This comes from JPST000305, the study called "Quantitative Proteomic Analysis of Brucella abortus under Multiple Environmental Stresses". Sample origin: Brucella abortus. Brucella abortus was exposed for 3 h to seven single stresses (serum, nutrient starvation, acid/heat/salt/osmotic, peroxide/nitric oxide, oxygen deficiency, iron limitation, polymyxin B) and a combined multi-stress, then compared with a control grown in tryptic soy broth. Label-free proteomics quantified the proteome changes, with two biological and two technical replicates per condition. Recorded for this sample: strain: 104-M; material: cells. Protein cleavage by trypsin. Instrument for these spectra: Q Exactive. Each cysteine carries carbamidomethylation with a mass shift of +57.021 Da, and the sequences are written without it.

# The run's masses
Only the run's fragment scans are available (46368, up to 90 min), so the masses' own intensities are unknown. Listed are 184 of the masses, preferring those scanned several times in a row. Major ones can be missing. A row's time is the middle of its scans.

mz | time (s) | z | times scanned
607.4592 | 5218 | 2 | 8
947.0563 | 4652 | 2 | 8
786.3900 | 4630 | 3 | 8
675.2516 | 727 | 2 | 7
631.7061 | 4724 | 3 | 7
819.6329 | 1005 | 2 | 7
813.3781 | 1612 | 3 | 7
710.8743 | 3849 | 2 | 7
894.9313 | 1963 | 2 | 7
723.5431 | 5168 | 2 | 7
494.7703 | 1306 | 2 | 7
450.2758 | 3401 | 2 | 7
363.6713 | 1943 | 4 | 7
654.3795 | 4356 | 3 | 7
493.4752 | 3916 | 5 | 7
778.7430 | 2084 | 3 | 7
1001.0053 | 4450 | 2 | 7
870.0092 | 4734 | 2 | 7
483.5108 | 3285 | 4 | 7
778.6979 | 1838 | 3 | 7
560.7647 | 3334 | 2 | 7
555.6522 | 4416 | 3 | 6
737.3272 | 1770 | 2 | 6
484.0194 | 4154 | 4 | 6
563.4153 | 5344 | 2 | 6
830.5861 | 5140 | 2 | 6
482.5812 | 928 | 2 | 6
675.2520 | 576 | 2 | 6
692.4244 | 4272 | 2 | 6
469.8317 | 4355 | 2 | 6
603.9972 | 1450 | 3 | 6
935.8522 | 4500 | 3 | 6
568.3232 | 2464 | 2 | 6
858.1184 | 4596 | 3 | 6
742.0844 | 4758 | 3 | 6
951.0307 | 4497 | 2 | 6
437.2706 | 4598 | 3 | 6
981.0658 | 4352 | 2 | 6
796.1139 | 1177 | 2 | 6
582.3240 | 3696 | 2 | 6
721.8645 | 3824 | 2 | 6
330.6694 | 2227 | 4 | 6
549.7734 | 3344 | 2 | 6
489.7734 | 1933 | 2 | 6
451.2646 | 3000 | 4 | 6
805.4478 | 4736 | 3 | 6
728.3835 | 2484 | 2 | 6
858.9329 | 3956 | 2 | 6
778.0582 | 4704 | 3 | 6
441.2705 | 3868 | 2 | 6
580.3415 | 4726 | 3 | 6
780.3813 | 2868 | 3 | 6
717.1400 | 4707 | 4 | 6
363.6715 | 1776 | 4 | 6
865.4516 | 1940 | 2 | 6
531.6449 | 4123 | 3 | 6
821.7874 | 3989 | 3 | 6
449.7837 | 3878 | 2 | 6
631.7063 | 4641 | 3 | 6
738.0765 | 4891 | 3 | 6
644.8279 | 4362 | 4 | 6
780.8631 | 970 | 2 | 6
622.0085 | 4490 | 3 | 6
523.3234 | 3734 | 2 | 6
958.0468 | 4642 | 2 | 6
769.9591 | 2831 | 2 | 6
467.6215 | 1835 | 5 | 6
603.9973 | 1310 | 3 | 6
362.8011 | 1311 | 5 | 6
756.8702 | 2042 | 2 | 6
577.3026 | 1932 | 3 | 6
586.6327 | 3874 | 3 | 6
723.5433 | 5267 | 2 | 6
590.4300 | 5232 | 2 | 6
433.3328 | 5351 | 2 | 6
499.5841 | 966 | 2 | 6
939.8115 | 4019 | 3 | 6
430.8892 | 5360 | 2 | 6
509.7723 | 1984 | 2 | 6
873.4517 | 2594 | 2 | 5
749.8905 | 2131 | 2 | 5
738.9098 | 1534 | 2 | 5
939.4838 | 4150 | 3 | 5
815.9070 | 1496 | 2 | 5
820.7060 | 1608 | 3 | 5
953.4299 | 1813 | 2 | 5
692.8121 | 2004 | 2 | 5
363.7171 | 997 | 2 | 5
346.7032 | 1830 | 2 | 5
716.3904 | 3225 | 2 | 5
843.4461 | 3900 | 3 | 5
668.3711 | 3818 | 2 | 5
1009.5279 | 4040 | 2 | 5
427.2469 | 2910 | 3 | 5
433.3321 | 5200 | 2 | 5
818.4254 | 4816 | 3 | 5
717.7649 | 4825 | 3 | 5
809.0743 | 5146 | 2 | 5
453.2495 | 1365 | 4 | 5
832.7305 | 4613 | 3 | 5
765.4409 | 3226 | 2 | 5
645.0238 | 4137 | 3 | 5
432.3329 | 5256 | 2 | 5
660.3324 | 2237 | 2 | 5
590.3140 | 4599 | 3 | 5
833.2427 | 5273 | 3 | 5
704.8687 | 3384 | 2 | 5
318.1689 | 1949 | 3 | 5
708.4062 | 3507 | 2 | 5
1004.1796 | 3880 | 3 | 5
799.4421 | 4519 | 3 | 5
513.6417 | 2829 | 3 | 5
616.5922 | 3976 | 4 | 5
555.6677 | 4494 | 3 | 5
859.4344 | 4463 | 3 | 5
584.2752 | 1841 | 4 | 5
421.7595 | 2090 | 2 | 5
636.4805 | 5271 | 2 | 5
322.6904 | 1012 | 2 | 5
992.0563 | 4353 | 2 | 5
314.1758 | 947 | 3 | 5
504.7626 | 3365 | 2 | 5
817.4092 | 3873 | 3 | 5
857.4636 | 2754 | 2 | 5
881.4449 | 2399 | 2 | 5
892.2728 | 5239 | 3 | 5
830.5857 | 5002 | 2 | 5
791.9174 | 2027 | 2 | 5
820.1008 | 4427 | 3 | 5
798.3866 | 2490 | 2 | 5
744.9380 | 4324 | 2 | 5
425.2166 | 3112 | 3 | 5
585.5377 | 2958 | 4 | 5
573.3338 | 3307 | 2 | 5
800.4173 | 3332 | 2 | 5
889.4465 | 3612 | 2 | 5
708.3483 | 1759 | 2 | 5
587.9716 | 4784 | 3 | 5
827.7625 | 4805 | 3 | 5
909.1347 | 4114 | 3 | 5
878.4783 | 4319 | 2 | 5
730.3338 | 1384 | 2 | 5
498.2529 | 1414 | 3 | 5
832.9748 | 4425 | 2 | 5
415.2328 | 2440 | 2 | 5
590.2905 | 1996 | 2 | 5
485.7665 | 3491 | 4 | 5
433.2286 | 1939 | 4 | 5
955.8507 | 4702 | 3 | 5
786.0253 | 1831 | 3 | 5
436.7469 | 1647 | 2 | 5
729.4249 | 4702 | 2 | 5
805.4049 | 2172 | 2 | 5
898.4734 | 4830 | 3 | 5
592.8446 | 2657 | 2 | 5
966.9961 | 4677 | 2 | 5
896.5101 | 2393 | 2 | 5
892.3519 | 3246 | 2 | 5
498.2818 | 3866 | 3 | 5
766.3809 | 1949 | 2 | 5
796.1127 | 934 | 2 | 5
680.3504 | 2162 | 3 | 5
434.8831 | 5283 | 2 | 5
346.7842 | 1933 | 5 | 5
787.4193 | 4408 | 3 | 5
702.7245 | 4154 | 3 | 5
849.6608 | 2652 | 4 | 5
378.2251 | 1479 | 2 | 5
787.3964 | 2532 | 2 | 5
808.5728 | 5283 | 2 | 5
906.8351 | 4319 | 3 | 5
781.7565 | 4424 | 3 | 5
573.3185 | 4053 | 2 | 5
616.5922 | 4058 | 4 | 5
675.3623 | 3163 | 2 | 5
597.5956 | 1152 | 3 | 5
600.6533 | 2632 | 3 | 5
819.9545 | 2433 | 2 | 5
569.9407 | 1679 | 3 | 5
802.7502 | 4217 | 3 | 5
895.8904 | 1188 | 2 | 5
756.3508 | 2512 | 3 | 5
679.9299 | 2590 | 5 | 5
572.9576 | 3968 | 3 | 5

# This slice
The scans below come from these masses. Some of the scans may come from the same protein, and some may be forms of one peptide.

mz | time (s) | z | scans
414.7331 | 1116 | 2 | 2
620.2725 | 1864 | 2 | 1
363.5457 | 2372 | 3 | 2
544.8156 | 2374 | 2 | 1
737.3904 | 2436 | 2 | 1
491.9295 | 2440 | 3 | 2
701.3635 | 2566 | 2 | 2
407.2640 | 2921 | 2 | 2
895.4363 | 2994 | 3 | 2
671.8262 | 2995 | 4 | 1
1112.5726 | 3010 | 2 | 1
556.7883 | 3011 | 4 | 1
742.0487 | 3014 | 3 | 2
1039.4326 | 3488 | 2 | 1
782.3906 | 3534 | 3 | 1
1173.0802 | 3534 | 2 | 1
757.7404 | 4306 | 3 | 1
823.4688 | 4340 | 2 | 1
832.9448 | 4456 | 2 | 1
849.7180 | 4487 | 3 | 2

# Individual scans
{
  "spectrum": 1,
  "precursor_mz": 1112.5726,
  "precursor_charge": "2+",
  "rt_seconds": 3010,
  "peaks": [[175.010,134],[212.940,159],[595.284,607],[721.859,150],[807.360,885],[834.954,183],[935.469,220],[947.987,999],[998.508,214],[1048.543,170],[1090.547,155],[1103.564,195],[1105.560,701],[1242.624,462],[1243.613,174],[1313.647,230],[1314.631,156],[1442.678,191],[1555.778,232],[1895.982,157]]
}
Best hit: DITPELIEAHGLKPDEYQR
Assignment confidence: confident, 99%
Other candidates: nothing close
Marked peaks: y16++ at 947.987 | y6+ at 807.360 | y9+ at 1105.560 | y4+ at 595.284 | y10+ at 1242.624 | y13+ at 1555.778 | y11+ at 1313.647 | y7+ at 935.469 | y17++ at 998.508 | prec-H2O++ at 1103.564 | y12+ at 1442.678 | y14++ at 834.954 | y8+ at 1048.543 | y12++ at 721.859

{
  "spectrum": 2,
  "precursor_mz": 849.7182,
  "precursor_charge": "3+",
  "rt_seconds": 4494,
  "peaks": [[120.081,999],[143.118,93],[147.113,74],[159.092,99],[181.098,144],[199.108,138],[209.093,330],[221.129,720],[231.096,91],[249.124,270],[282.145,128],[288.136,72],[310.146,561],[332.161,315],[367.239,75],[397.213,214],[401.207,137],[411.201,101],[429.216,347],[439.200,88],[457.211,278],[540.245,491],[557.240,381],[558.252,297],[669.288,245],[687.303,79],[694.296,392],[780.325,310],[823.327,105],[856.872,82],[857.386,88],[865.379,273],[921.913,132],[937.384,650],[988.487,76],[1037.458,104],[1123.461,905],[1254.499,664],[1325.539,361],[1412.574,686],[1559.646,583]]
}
Best hit: EPTFTELGIFSAMWNEHCSYK
Assignment confidence: confident, 99%
Other candidates: nothing close
Marked peaks: immonium F at 120.081 | y8+ at 1123.461 | int(TF-CO) at 221.129 | y11+ at 1412.574 | y9+ at 1254.499 | y7+ at 937.384 | y12+ at 1559.646 | y5+ at 694.296 | y4+ at 557.240 | y10+ at 1325.539 | b2-H2O+ at 209.093 | y12++ at 780.325 | b5-H2O+ at 558.252 | b4-H2O+ at 457.211 | y14++ at 865.379 | int(TF) at 249.124 | y3+ at 397.213 | y3++ at 199.108 | y15++ at 921.913 | immonium W at 159.092 | int(TE) at 231.096 | y14-NH3++ at 856.872 | b6-H2O+ at 687.303 | b9+ at 988.487 | y1+ at 147.113

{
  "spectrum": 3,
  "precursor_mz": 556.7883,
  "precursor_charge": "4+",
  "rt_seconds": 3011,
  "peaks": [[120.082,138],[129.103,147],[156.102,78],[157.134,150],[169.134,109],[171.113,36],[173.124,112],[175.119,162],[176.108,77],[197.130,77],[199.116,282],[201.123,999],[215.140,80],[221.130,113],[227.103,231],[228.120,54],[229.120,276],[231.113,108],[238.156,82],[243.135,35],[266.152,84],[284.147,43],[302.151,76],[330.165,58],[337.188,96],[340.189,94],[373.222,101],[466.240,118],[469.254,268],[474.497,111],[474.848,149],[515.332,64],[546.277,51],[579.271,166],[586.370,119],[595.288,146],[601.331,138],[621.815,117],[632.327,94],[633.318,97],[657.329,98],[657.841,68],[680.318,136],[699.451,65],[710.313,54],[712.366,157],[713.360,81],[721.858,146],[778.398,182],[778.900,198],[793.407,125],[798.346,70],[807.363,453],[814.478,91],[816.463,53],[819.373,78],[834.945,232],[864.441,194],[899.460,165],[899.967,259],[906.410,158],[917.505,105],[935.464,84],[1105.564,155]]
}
Same neutral mass as scan 1, at another charge and at about the same time. Shared peaks include scan 1's y4+, y6+, y7+, y9+, y12++ and y14++.
Best hit: DITPELIEAHGLKPDEYQR
Assignment confidence: confident, 99%
Other candidates: nothing close
Marked peaks: a2+ at 201.123 | y6+ at 807.363 | b2+ at 229.120 | y15++ isotope at 899.967 | y14++ at 834.945 | y13++ isotope at 778.900 | y13++ at 778.398 | y15++ at 899.460 | y1+ at 175.119 | y9+ at 1105.564 | y4+ at 595.288 | y12++ at 721.858 | y3+ at 466.240 | y10++ at 621.815 | y16++++ at 474.497 | y11++ at 657.329 | int(PEL) at 340.189 | y16+++ at 632.327 | y7+ at 935.464 | b3+ at 330.165 | y5+ at 710.313
Probable co-eluting peptide: FTALTPCFR (2+), giving y4+ at 579.271 | y5+ at 680.318 | y6+ at 793.407 | y7+ at 864.441

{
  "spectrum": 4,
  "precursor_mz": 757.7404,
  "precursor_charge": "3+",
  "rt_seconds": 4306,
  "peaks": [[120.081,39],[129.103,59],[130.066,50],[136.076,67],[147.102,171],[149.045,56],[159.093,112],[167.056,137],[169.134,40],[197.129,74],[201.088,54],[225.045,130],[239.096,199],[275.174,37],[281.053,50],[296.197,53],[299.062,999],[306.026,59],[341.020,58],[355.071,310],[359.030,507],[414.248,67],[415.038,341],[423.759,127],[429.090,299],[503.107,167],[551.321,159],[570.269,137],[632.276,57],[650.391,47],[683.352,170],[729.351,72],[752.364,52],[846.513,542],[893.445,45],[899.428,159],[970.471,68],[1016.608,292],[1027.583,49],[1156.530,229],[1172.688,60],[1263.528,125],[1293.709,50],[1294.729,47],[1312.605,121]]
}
Best hit: HDGIFLSEAEGVGLPVVYLGAK
Assignment confidence: confident, 99%
Other candidates: nothing close
Marked peaks: y8+ at 846.513 | y10+ at 1016.608 | b11+ at 1156.530 | b6+ at 683.352 | b8+ at 899.428 | y5+ at 551.321 | b5+ at 570.269 | y8++ at 423.759 | b13+ at 1312.605 | b9+ at 970.471 | immonium Y at 136.076 | y12+ at 1172.688 | y1-H2O+ at 129.103 | int(PVV) at 296.197 | b7-H2O+ at 752.364 | y6+ at 650.391 | immonium F at 120.081 | y3+ at 275.174

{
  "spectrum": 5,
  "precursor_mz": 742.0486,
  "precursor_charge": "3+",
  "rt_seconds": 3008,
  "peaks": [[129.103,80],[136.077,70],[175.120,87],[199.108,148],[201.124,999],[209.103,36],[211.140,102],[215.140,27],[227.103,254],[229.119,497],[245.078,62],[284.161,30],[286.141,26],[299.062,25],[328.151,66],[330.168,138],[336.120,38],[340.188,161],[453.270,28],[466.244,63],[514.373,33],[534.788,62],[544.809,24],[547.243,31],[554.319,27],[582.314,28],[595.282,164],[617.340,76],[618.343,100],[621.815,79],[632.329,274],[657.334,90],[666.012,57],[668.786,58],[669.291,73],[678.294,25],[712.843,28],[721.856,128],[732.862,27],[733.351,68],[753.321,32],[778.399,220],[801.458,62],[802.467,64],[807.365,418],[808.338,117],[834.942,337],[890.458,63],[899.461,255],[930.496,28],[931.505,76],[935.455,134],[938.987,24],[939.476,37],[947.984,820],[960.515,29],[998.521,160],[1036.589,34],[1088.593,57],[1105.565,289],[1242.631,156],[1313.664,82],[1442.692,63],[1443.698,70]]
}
Same neutral mass as scan 3, at another charge and at about the same time. The peaks in common include scan 3's y9+, y10++, y11++, y12++, y13++, y14++, y15++ and y16+++.
Best hit: DITPELIEAHGLKPDEYQR
Assignment confidence: confident, 99%
Other candidates: nothing close
Marked peaks: a2+ at 201.124 | y16++ at 947.984 | b2+ at 229.119 | y6+ at 807.365 | y14++ at 834.942 | y9+ at 1105.565 | y16+++ at 632.329 | y15++ at 899.461 | int(PE) at 227.103 | y13++ at 778.399 | y4+ at 595.282 | int(PEL) at 340.188 | y17++ at 998.521 | y10+ at 1242.631 | int(TP) at 199.108 | b3+ at 330.168 | y7+ at 935.455 | y12++ at 721.856 | y11++ at 657.334 | y1+ at 175.120 | y11+ at 1313.664 | y10++ at 621.815 | immonium Y at 136.077 | y12+ isotope at 1443.698 | int(TPE) at 328.151 | y15-H2O++ at 890.458 | y3+ at 466.244 | y12+ at 1442.692 | int(DE) at 245.078 | y17+++ at 666.012 | y16-NH3++ at 939.476 | int(AH) at 209.103 | int(PELI) at 453.270 | y12-H2O++ at 712.843 | int(PELIE) at 582.314 | int(IT) at 215.140 | y16-H2O++ at 938.987

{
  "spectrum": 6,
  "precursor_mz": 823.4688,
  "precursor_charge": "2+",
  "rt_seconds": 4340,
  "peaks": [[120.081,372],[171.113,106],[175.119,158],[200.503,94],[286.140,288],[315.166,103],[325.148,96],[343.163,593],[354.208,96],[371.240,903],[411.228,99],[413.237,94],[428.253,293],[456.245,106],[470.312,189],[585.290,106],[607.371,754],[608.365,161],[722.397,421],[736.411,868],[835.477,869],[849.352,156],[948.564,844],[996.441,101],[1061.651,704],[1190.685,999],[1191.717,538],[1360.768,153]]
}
Best hit: GDLGIELILDHVPVR
Assignment confidence: confident, 99%
Other candidates: nothing close
Marked peaks: y10+ at 1190.685 | y3+ at 371.240 | y7+ at 835.477 | b14++ at 736.411 | y8+ at 948.564 | y5+ at 607.371 | y9+ at 1061.651 | b4+ at 343.163 | y6+ at 722.397 | a5+ at 428.253 | b3+ at 286.140 | y4+ at 470.312 | y1+ at 175.119 | int(LG) at 171.113 | b6+ at 585.290 | b5+ at 456.245 | a4+ at 315.166 | b4-H2O+ at 325.148 | y3-NH3+ at 354.208 | int(LGIE) at 413.237

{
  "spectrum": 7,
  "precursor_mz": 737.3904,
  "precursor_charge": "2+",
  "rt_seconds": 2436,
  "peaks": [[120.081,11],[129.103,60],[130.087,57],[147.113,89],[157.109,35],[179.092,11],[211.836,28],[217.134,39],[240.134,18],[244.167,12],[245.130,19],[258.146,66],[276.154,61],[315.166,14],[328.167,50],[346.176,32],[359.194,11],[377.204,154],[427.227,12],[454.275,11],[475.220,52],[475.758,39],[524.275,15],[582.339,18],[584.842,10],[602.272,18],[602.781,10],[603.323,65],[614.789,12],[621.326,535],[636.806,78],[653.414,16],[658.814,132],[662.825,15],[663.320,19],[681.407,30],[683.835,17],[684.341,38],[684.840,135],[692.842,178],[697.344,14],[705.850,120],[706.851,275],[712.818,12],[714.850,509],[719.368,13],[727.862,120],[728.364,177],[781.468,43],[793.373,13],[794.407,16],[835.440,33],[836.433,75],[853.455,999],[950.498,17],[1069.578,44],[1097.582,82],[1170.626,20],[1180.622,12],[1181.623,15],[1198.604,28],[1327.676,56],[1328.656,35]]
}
Best hit: RPTVQVGDPFTEK
Assignment confidence: confident, 99%
Other candidates: nothing close
Marked peaks: b8+ at 853.455 | y5+ at 621.326 | y3+ at 377.204 | y1+ at 147.113 | b10+ at 1097.582 | b8-NH3+ at 836.433 | y2-H2O+ at 258.146 | y5-H2O+ at 603.323 | y2+ at 276.154 | y1-H2O+ at 129.103 | y1-NH3+ at 130.087 | b12+ at 1327.676 | int(PFTE) at 475.220 | int(PFT-H2O) at 328.167 | a10+ at 1069.578 | int(PF-CO) at 217.134 | b9++ at 475.758 | b8-H2O+ at 835.440 | int(PFT) at 346.176 | b6+ at 681.407 | b11+ at 1198.604 | a11+ at 1170.626 | int(PF) at 245.130 | b5+ at 582.339 | b9+ at 950.498 | a6+ at 653.414 | b11-H2O+ isotope at 1181.623 | y4+ at 524.275 | y7+ at 793.373 | b11-H2O+ at 1180.622 | b8++ at 427.227 | immonium F at 120.081 | b4+ at 454.275 | y3-H2O+ at 359.194

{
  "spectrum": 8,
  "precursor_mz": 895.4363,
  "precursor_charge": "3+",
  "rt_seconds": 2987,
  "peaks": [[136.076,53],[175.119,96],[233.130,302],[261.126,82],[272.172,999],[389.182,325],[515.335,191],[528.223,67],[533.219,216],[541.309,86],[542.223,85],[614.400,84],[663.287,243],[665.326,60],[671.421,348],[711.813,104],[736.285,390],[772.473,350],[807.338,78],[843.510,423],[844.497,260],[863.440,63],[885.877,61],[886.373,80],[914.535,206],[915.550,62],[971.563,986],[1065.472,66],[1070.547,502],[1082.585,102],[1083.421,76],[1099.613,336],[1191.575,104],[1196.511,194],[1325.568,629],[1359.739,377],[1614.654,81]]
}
Best hit: MESHNHPSYIEPYQGAATGVGGILR
Assignment confidence: confident, 99%
Other candidates: nothing close
Marked peaks: y11+ at 971.563 | b11+ at 1325.568 | y9+ at 843.510 | b6+ at 736.285 | y14+ at 1359.739 | y8+ at 772.473 | y7+ at 671.421 | y12+ at 1099.613 | int(PYQ) at 389.182 | int(PY-CO) at 233.130 | b11++ at 663.287 | b9-H2O++ at 533.219 | y10+ at 914.535 | b10+ at 1196.511 | y5+ at 515.335 | b12++ at 711.813 | y12-NH3+ at 1082.585 | y1+ at 175.119 | y12-H2O++ at 541.309 | b9++ at 542.223 | y6+ at 614.400 | int(PY) at 261.126 | b15++ isotope at 886.373 | b9+ at 1083.421 | b15++ at 885.877 | immonium Y at 136.076

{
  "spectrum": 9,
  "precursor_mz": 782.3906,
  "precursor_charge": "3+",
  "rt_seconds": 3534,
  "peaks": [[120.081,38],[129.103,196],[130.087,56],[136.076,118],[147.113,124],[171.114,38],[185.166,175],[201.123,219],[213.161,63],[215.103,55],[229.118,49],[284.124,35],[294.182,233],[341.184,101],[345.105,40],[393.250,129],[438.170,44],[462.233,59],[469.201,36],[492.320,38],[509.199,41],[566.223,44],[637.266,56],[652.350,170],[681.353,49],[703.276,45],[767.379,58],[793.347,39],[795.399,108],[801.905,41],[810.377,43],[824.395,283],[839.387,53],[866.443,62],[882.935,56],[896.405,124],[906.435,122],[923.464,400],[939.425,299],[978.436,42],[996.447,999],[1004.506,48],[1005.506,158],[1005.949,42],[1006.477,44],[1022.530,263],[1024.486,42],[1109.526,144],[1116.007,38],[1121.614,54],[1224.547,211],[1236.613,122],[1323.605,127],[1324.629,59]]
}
Best hit: VIQGPGENAGVVDIGDGDCVVFK
Assignment confidence: confident, 99%
Other candidates: nothing close
Marked peaks: y9+ at 996.447 | b10+ at 923.464 | y8+ at 939.425 | y7+ at 824.395 | b11+ at 1022.530 | y2+ at 294.182 | int(DI-CO) at 201.123 | y11+ at 1224.547 | y1-H2O+ at 129.103 | a2+ at 185.166 | y5+ at 652.350 | b11-NH3+ at 1005.506 | y10+ at 1109.526 | y3+ at 393.250 | y1+ at 147.113 | b10-NH3+ at 906.435 | b13+ at 1236.613 | b8+ at 795.399 | b2+ at 213.161 | b9+ at 866.443 | y6+ at 767.379 | y1-NH3+ at 130.087 | int(VD) at 215.103 | b12+ at 1121.614 | b7+ at 681.353 | int(DI) at 229.118 | b11-H2O+ at 1004.506 | y9-H2O+ at 978.436 | int(GDGD) at 345.105 | immonium F at 120.081 | y4+ at 492.320 | int(IG) at 171.114 | int(PGE) at 284.124

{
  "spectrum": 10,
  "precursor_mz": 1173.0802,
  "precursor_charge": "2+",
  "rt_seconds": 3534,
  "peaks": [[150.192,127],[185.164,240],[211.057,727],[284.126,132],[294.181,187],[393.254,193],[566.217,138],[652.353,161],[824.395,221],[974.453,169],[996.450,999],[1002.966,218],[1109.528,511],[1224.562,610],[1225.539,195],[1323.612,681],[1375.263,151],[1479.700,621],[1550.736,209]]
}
The same neutral mass as scan 9, at another charge and at about the same time. Shared peaks include that scan's y2+, y3+, y5+, y7+, y9+, y10+ and y11+.
Best hit: VIQGPGENAGVVDIGDGDCVVFK
Assignment confidence: confident, 99%
Other candidates: nothing close
Marked peaks: y9+ at 996.450 | y12+ at 1323.612 | y14+ at 1479.700 | y11+ at 1224.562 | y10+ at 1109.528 | a2+ at 185.164 | y7+ at 824.395 | y20++ at 1002.966 | y15+ at 1550.736 | y3+ at 393.254 | y2+ at 294.181 | y19++ at 974.453 | y5+ at 652.353 | int(PGE) at 284.126

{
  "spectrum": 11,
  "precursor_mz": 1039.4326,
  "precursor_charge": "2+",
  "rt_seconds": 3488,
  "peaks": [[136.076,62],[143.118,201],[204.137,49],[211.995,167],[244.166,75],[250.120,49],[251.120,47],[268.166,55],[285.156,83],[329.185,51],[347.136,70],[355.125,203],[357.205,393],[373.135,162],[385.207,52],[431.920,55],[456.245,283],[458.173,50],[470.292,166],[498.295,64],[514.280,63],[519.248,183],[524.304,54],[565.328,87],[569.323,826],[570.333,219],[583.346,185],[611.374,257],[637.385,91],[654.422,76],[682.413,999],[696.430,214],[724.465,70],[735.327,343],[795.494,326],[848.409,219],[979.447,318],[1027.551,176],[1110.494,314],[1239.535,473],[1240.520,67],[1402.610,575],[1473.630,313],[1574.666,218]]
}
Best hit: EENMTAYEMMLSESQER
Assignment confidence: confident, 99%
Other candidates: nothing close
Marked peaks: y11+ at 1402.610 | y10+ at 1239.535 | y6+ at 735.327 | y8+ at 979.447 | y9+ at 1110.494 | y12+ at 1473.630 | y7+ at 848.409 | y13+ at 1574.666 | b3-H2O+ at 355.125 | y4+ at 519.248 | b3+ at 373.135 | int(NMT) at 347.136 | immonium Y at 136.076

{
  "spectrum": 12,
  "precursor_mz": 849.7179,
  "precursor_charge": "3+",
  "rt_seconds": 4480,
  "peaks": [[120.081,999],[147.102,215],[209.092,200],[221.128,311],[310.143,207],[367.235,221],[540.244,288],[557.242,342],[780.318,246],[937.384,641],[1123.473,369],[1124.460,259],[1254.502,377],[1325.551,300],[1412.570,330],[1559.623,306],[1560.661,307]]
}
Same precursor as scan 2 and at about the same time. The peaks in common include scan 2's y4+, y7+, y8+, y9+, y10+, y11+, y12+ and y12++.
Best hit: EPTFTELGIFSAMWNEHCSYK
Assignment confidence: fairly confident, 90%
Other candidates: nothing close
Marked peaks: immonium F at 120.081 | y7+ at 937.384 | y9+ at 1254.502 | y8+ at 1123.473 | y4+ at 557.242 | y11+ at 1412.570 | y12+ at 1559.623 | y10+ at 1325.551 | y12++ at 780.318 | b3-H2O+ at 310.143 | b2-H2O+ at 209.092

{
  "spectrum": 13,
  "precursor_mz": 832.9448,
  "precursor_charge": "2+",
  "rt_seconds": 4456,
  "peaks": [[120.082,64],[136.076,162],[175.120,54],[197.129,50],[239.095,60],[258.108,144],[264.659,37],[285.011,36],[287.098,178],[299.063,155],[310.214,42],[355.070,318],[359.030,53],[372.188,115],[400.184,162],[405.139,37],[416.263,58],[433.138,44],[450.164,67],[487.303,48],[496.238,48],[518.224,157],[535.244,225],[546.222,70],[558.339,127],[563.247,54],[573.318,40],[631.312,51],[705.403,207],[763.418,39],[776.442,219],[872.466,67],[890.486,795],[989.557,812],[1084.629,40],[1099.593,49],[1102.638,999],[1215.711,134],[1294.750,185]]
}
Best hit: YN[Deamidated]GNILVNAFAAGLAR
Assignment confidence: fairly confident, 90%
Other candidates: nothing close
Marked peaks: y11+ at 1102.638 | y10+ at 989.557 | y9+ at 890.486 | y8+ at 776.442 | y7+ at 705.403 | int(N[Deamidated]GN) at 287.098 | immonium Y at 136.076 | int(N[Deamidated]GNI) at 400.184 | y12+ at 1215.711 | y6+ at 558.339 | b5-NH3+ at 546.222 | b4+ at 450.164 | immonium F at 120.082 | y4+ at 416.263 | b5+ at 563.247 | y1+ at 175.120 | y5+ at 487.303 | b4-NH3+ at 433.138

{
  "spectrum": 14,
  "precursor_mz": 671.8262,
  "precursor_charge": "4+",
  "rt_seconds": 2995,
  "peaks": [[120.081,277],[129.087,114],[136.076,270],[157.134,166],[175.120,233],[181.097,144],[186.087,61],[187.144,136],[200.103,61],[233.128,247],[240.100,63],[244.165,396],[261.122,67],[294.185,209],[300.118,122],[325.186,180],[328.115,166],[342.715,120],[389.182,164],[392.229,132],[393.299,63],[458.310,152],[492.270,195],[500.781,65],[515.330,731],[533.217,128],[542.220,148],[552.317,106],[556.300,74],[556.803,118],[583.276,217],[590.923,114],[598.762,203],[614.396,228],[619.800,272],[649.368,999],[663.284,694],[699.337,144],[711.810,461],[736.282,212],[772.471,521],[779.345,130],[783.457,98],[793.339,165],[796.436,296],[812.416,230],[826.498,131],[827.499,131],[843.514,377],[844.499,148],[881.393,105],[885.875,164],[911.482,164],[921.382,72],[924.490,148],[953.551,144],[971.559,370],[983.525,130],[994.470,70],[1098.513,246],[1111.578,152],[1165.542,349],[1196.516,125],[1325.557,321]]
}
The same neutral mass as scan 8, in a different charge state and at about the same time. The peaks in common include scan 8's b12++, b15++, y1+, y5+, y6+, y8+, y9+ and y11+.
Best hit: MESHNHPSYIEPYQGAATGVGGILR
Assignment confidence: confident, 99%
Other candidates: nothing close
Marked peaks: y5+ at 515.330 | b11++ at 663.284 | y8+ at 772.471 | b12++ at 711.810 | y9+ at 843.514 | y11+ at 971.559 | b11+ at 1325.557 | immonium Y at 136.076 | int(PY-CO) at 233.128 | y1+ at 175.120 | y6+ at 614.396 | b6+ at 736.282 | b10++ at 598.762 | b13++ at 793.339 | int(PYQ) at 389.182 | b15++ at 885.875 | y4+ at 458.310 | b9++ at 542.220 | y11-H2O+ at 953.551 | b9-H2O++ at 533.217 | b10+ at 1196.516 | b5++ at 300.118 | b15+++ at 590.923 | int(PY) at 261.122 | int(QG) at 186.087 | int(GAA) at 200.103

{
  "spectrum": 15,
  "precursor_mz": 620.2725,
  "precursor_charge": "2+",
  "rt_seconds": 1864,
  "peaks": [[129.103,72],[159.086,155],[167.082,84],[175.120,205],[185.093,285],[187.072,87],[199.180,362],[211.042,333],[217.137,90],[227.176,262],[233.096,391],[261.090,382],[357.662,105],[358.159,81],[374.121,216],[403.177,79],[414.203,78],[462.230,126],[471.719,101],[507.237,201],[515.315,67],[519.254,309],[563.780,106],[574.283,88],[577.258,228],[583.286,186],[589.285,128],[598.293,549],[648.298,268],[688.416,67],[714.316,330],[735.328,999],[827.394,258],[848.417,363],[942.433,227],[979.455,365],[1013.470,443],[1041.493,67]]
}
Against scan 11, this peptide measures about 838.32 Da lighter. Shared peaks include scan 11's y4+, y6+, y7+ and y8+.
Best hit: EMMLSESQER
Assignment confidence: confident, 99%
Other candidates: nothing close
Marked peaks: y6+ at 735.328 | a2+ at 233.096 | b2+ at 261.090 | y8+ at 979.455 | y7+ at 848.417 | y4+ at 519.254 | y5+ at 648.298 | b3-H2O+ at 374.121 | y1+ at 175.120

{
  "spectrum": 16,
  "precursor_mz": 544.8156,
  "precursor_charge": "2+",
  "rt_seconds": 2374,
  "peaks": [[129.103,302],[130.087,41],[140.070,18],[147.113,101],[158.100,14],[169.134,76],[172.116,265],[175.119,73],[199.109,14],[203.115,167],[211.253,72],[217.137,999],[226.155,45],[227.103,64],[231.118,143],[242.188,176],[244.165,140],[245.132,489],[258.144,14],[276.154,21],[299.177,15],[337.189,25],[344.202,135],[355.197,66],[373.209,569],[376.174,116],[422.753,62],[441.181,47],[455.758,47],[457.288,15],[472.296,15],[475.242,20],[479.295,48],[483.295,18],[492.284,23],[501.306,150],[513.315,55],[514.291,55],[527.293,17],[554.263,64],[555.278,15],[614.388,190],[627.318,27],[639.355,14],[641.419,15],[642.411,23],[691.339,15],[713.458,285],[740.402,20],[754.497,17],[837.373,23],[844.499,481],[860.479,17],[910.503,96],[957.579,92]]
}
Best hit: MLMVLKPEK
Assignment confidence: confident, 99%
Other candidates: nothing close
Marked peaks: a2+ at 217.137 | y3+ at 373.209 | b2+ at 245.132 | y7+ at 844.499 | y1-H2O+ at 129.103 | y6+ at 713.458 | y5+ at 614.388 | int(LK) at 242.188 | y4+ at 501.306 | int(MV) at 231.118 | int(LMV) at 344.202 | b3+ at 376.174 | y1+ at 147.113 | y8+ at 957.579 | y3-H2O+ at 355.197 | int(PE) at 227.103 | y7++ at 422.753 | y8++ at 479.295 | int(KP) at 226.155 | y1-NH3+ at 130.087 | y2+ at 276.154 | b4+ at 475.242 | y4-H2O+ at 483.295 | int(MVLK) at 472.296 | int(LMVL) at 457.288 | int(PE-CO) at 199.109 | y2-H2O+ at 258.144

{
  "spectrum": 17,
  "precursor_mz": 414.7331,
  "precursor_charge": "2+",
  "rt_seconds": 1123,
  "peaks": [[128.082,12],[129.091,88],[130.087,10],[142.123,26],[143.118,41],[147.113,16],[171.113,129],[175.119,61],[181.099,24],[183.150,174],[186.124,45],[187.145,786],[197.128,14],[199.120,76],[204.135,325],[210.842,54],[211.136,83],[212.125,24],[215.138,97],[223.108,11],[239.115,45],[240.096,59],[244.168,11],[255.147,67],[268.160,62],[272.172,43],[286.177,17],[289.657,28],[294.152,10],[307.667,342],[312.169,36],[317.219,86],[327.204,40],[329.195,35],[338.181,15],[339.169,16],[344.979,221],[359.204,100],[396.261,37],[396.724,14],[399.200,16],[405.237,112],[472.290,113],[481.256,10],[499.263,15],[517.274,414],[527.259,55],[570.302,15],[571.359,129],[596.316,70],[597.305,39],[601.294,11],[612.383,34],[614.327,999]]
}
Best hit: TLPTSGPR
Assignment confidence: confident, 99%
Other candidates: nothing close
Marked peaks: y6+ at 614.327 | a2+ at 187.145 | y5+ at 517.274 | y6++ at 307.667 | b2+ at 215.138 | y6-H2O+ at 596.316 | y2-NH3+ at 255.147 | y1+ at 175.119 | y2+ at 272.172 | y6-NH3+ at 597.305 | y3-NH3+ at 312.169 | y3+ at 329.195 | y4-NH3+ at 399.200 | y5-H2O+ at 499.263 | b2-H2O+ at 197.128

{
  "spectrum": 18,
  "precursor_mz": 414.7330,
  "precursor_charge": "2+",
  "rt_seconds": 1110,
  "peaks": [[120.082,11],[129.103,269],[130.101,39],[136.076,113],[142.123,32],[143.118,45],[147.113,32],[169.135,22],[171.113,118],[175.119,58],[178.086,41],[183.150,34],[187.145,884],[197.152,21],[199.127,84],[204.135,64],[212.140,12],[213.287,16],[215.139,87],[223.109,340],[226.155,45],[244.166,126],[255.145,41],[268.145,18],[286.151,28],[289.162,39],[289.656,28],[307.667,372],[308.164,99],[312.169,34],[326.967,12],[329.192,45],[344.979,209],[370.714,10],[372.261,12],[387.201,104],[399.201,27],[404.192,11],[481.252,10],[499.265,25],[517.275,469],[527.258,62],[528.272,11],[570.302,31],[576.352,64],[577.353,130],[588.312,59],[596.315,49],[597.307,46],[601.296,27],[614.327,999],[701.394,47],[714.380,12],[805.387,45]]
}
The same precursor as scan 17 and at about the same time. The peaks in common include scan 17's b2+, y1+, y3+, y5+, y6+ and y6++.
Best hit: TLPTSGPR
Assignment confidence: fairly confident, 95%
Other candidates: nothing close
Marked peaks: y6+ at 614.327 | a2+ at 187.145 | y5+ at 517.275 | y6++ at 307.667 | b2+ at 215.139 | y1+ at 175.119 | y6-H2O+ at 596.315 | y3+ at 329.192 | y2-NH3+ at 255.145 | y3-NH3+ at 312.169 | y4-NH3+ at 399.201 | y5-H2O+ at 499.265

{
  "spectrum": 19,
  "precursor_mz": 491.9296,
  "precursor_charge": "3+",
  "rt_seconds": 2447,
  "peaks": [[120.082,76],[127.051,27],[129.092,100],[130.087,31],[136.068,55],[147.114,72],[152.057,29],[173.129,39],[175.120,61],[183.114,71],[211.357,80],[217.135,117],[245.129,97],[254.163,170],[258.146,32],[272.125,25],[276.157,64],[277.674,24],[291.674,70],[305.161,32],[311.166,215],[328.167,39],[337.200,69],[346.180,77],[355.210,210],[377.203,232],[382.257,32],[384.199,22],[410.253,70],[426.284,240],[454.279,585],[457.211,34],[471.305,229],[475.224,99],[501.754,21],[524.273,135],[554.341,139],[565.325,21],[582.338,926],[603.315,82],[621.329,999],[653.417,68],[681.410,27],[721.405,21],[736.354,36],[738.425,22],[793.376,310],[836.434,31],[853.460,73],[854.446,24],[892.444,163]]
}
The same neutral mass as scan 7, at another charge and at about the same time. Shared peaks include that scan's b6+, b8+, y1+, y2+, y3+, y4+, y5+ and y7+.
Best hit: RPTVQVGDPFTEK
Assignment confidence: confident, 99%
Other candidates: nothing close
Marked peaks: y5+ at 621.329 | b5+ at 582.338 | b4+ at 454.279 | y7+ at 793.376 | a4+ at 426.284 | y3+ at 377.203 | y5++ at 311.166 | b3+ at 355.210 | b2+ at 254.163 | y8+ at 892.444 | a5+ at 554.341 | y4+ at 524.273 | int(PF-CO) at 217.135 | int(PFTE) at 475.224 | int(PF) at 245.129 | y5-H2O+ at 603.315 | int(PFT) at 346.180 | immonium F at 120.082 | b8+ at 853.460 | y1+ at 147.114 | b5++ at 291.674 | b3-H2O+ at 337.200 | a6+ at 653.417 | y2+ at 276.157 | int(PFT-H2O) at 328.167 | y6+ at 736.354 | y2-H2O+ at 258.146 | y1-NH3+ at 130.087 | b8-NH3+ at 836.434 | b6+ at 681.410 | int(VGD) at 272.125 | b7+ at 738.425 | y9-H2O++ at 501.754 | b7-NH3+ at 721.405

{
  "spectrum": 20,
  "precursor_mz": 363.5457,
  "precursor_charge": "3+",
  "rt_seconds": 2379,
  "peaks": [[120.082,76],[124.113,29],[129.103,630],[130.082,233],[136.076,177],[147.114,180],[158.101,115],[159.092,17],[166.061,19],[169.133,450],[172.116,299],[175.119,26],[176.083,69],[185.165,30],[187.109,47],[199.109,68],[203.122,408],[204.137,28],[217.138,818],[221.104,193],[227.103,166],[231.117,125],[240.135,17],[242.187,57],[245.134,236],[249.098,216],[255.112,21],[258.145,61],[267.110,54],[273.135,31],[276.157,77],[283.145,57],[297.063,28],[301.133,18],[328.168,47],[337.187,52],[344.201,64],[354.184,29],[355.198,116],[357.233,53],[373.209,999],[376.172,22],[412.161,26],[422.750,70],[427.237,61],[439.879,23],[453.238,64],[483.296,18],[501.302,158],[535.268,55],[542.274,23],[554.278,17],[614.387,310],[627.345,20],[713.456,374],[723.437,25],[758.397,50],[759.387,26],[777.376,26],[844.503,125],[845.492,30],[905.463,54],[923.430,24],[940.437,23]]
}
The same neutral mass as scan 16, in a different charge state and at about the same time. Shared peaks include that scan's y1+, y2+, y3+, y4+, y5+, y6+, y7+ and y7++.
Best hit: MLMVLKPEK
Assignment confidence: confident, 99%
Other candidates: nothing close
Marked peaks: y3+ at 373.209 | a2+ at 217.138 | y1-H2O+ at 129.103 | int(MV-CO) at 203.122 | y6+ at 713.456 | y5+ at 614.387 | b2+ at 245.134 | y1+ at 147.114 | int(PE) at 227.103 | y4+ at 501.302 | y7+ at 844.503 | int(MV) at 231.117 | y3-H2O+ at 355.198 | y2+ at 276.157 | y7++ at 422.750 | int(PE-CO) at 199.109 | int(LMV) at 344.201 | y2-H2O+ at 258.145 | int(LK) at 242.187 | y6++ at 357.233 | y3++ at 187.109 | b3+ at 376.172 | y4-H2O+ at 483.296

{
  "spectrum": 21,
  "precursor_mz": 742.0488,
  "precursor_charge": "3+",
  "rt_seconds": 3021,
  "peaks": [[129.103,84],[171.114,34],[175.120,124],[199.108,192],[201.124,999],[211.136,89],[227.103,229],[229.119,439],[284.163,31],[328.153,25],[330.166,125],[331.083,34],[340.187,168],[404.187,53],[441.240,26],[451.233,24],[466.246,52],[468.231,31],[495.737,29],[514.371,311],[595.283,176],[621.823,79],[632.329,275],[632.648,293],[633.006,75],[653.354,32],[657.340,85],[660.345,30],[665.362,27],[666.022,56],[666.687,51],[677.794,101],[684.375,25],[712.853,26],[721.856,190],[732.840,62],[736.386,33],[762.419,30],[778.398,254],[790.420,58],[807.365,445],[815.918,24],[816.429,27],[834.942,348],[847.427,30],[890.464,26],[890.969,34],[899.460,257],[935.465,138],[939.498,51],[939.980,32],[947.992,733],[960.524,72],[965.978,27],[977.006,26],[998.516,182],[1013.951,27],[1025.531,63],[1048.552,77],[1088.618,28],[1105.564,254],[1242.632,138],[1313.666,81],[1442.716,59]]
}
Same neutral mass as scan 3, in a different charge state and at about the same time. Recurring here: that scan's y9+, y10++, y11++, y12++, y13++, y14++, y15++ and y16+++.
Best hit: DITPELIEAHGLKPDEYQR
Assignment confidence: confident, 99%
Other candidates: nothing close
Marked peaks: a2+ at 201.124 | y16++ at 947.992 | y6+ at 807.365 | b2+ at 229.119 | y14++ at 834.942 | y16+++ at 632.329 | y15++ at 899.460 | y13++ at 778.398 | y9+ at 1105.564 | int(PE) at 227.103 | int(TP) at 199.108 | y12++ at 721.856 | y17++ at 998.516 | y4+ at 595.283 | int(PEL) at 340.187 | y7+ at 935.465 | y10+ at 1242.632 | b3+ at 330.166 | y1+ at 175.120 | y11++ at 657.340 | y11+ at 1313.666 | y10++ at 621.823 | y8+ at 1048.552 | b18++ at 1025.531 | y12+ at 1442.716 | y6++ at 404.187 | y3+ at 466.246 | y15-NH3++ at 890.969 | int(GL) at 171.114 | prec-NH3+++ at 736.386 | int(PELIEA) at 653.354 | y7++ at 468.231 | int(ITPE) at 441.240 | y15-H2O++ at 890.464 | y12-H2O++ at 712.853 | int(TPE) at 328.153 | int(IEAH) at 451.233

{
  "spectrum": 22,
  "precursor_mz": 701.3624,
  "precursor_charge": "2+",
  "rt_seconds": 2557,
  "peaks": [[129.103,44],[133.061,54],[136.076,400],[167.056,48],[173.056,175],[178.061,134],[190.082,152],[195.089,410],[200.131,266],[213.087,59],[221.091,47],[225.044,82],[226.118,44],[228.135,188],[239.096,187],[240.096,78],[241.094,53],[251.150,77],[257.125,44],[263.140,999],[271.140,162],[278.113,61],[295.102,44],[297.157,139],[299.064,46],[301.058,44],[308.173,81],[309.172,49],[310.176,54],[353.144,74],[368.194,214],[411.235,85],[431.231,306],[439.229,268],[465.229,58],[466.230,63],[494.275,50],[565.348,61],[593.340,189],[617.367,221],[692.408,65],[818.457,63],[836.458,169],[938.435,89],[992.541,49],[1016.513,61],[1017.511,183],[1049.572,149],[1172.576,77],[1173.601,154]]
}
Best hit: HLVSGVVSGVGGYGN
Assignment confidence: confident, 99%
Other candidates: nothing close
Marked peaks: immonium Y at 136.076 | b6+ at 593.340 | y2-NH3+ at 173.056 | b9+ at 836.458 | int(GVGG) at 271.140 | y2+ at 190.082 | b12+ at 1049.572 | b2+ at 251.150 | y3+ at 353.144 | b7+ at 692.408 | b9-H2O+ at 818.457 | int(GGY) at 278.113 | a6+ at 565.348 | y1+ at 133.061 | b5+ at 494.275 | b11+ at 992.541

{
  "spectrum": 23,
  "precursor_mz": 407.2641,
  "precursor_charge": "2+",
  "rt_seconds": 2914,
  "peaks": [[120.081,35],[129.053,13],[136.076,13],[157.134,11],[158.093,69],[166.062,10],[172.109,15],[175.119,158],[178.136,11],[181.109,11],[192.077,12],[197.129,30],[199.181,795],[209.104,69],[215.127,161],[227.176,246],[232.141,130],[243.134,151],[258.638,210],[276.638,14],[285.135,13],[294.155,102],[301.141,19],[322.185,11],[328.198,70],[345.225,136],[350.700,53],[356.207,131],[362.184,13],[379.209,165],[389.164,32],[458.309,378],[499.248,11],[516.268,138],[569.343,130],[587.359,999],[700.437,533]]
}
Best hit: ILELIGR
Assignment confidence: confident, 99%
Other candidates: nothing close
Marked peaks: a2+ at 199.181 | y6+ at 700.437 | y4+ at 458.309 | b2+ at 227.176 | y1+ at 175.119 | int(LE) at 243.134 | y3+ at 345.225 | y5-H2O+ at 569.343 | y2+ at 232.141 | y3-NH3+ at 328.198 | y1-NH3+ at 158.093

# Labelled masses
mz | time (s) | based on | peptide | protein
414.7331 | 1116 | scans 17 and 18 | TLPTSGPR | purL
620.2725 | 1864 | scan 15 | EMMLSESQER | purL
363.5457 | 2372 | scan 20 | MLMVLKPEK | purL
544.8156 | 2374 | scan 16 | MLMVLKPEK | purL
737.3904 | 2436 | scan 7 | RPTVQVGDPFTEK | purL
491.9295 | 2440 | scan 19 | RPTVQVGDPFTEK | purL
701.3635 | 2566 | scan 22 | HLVSGVVSGVGGYGN | purL
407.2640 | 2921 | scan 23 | ILELIGR | purL
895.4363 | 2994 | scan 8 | MESHNHPSYIEPYQGAATGVGGILR | purL
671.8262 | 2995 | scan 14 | MESHNHPSYIEPYQGAATGVGGILR | purL
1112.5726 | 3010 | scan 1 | DITPELIEAHGLKPDEYQR | purL
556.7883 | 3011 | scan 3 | DITPELIEAHGLKPDEYQR | purL
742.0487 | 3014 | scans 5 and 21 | DITPELIEAHGLKPDEYQR | purL
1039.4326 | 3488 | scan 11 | EENMTAYEMMLSESQER | purL
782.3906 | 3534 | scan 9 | VIQGPGENAGVVDIGDGDCVVFK | purL
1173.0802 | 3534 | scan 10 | VIQGPGENAGVVDIGDGDCVVFK | purL
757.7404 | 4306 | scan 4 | HDGIFLSEAEGVGLPVVYLGAK | purL
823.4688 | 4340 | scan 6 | GDLGIELILDHVPVR | purL
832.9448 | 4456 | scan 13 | YN[Deamidated]GNILVNAFAAGLAR | purL
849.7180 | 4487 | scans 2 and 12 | EPTFTELGIFSAMWNEHCSYK | purL

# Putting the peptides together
- Scans 1, 2, 3, 4, 5, 6, 7, 8, 9, 10, 11, 12, 13, 14, 15, 16, 17, 18, 19, 20, 21, 22 and 23: 14 peptides of Phosphoribosylformylglycinamidine synthase subunit PurL (purL, Q57DR8). These scans cover residues 8-54, 62-117, 145-159, 176-213, 237-249 and 286-326 of its 740 residues.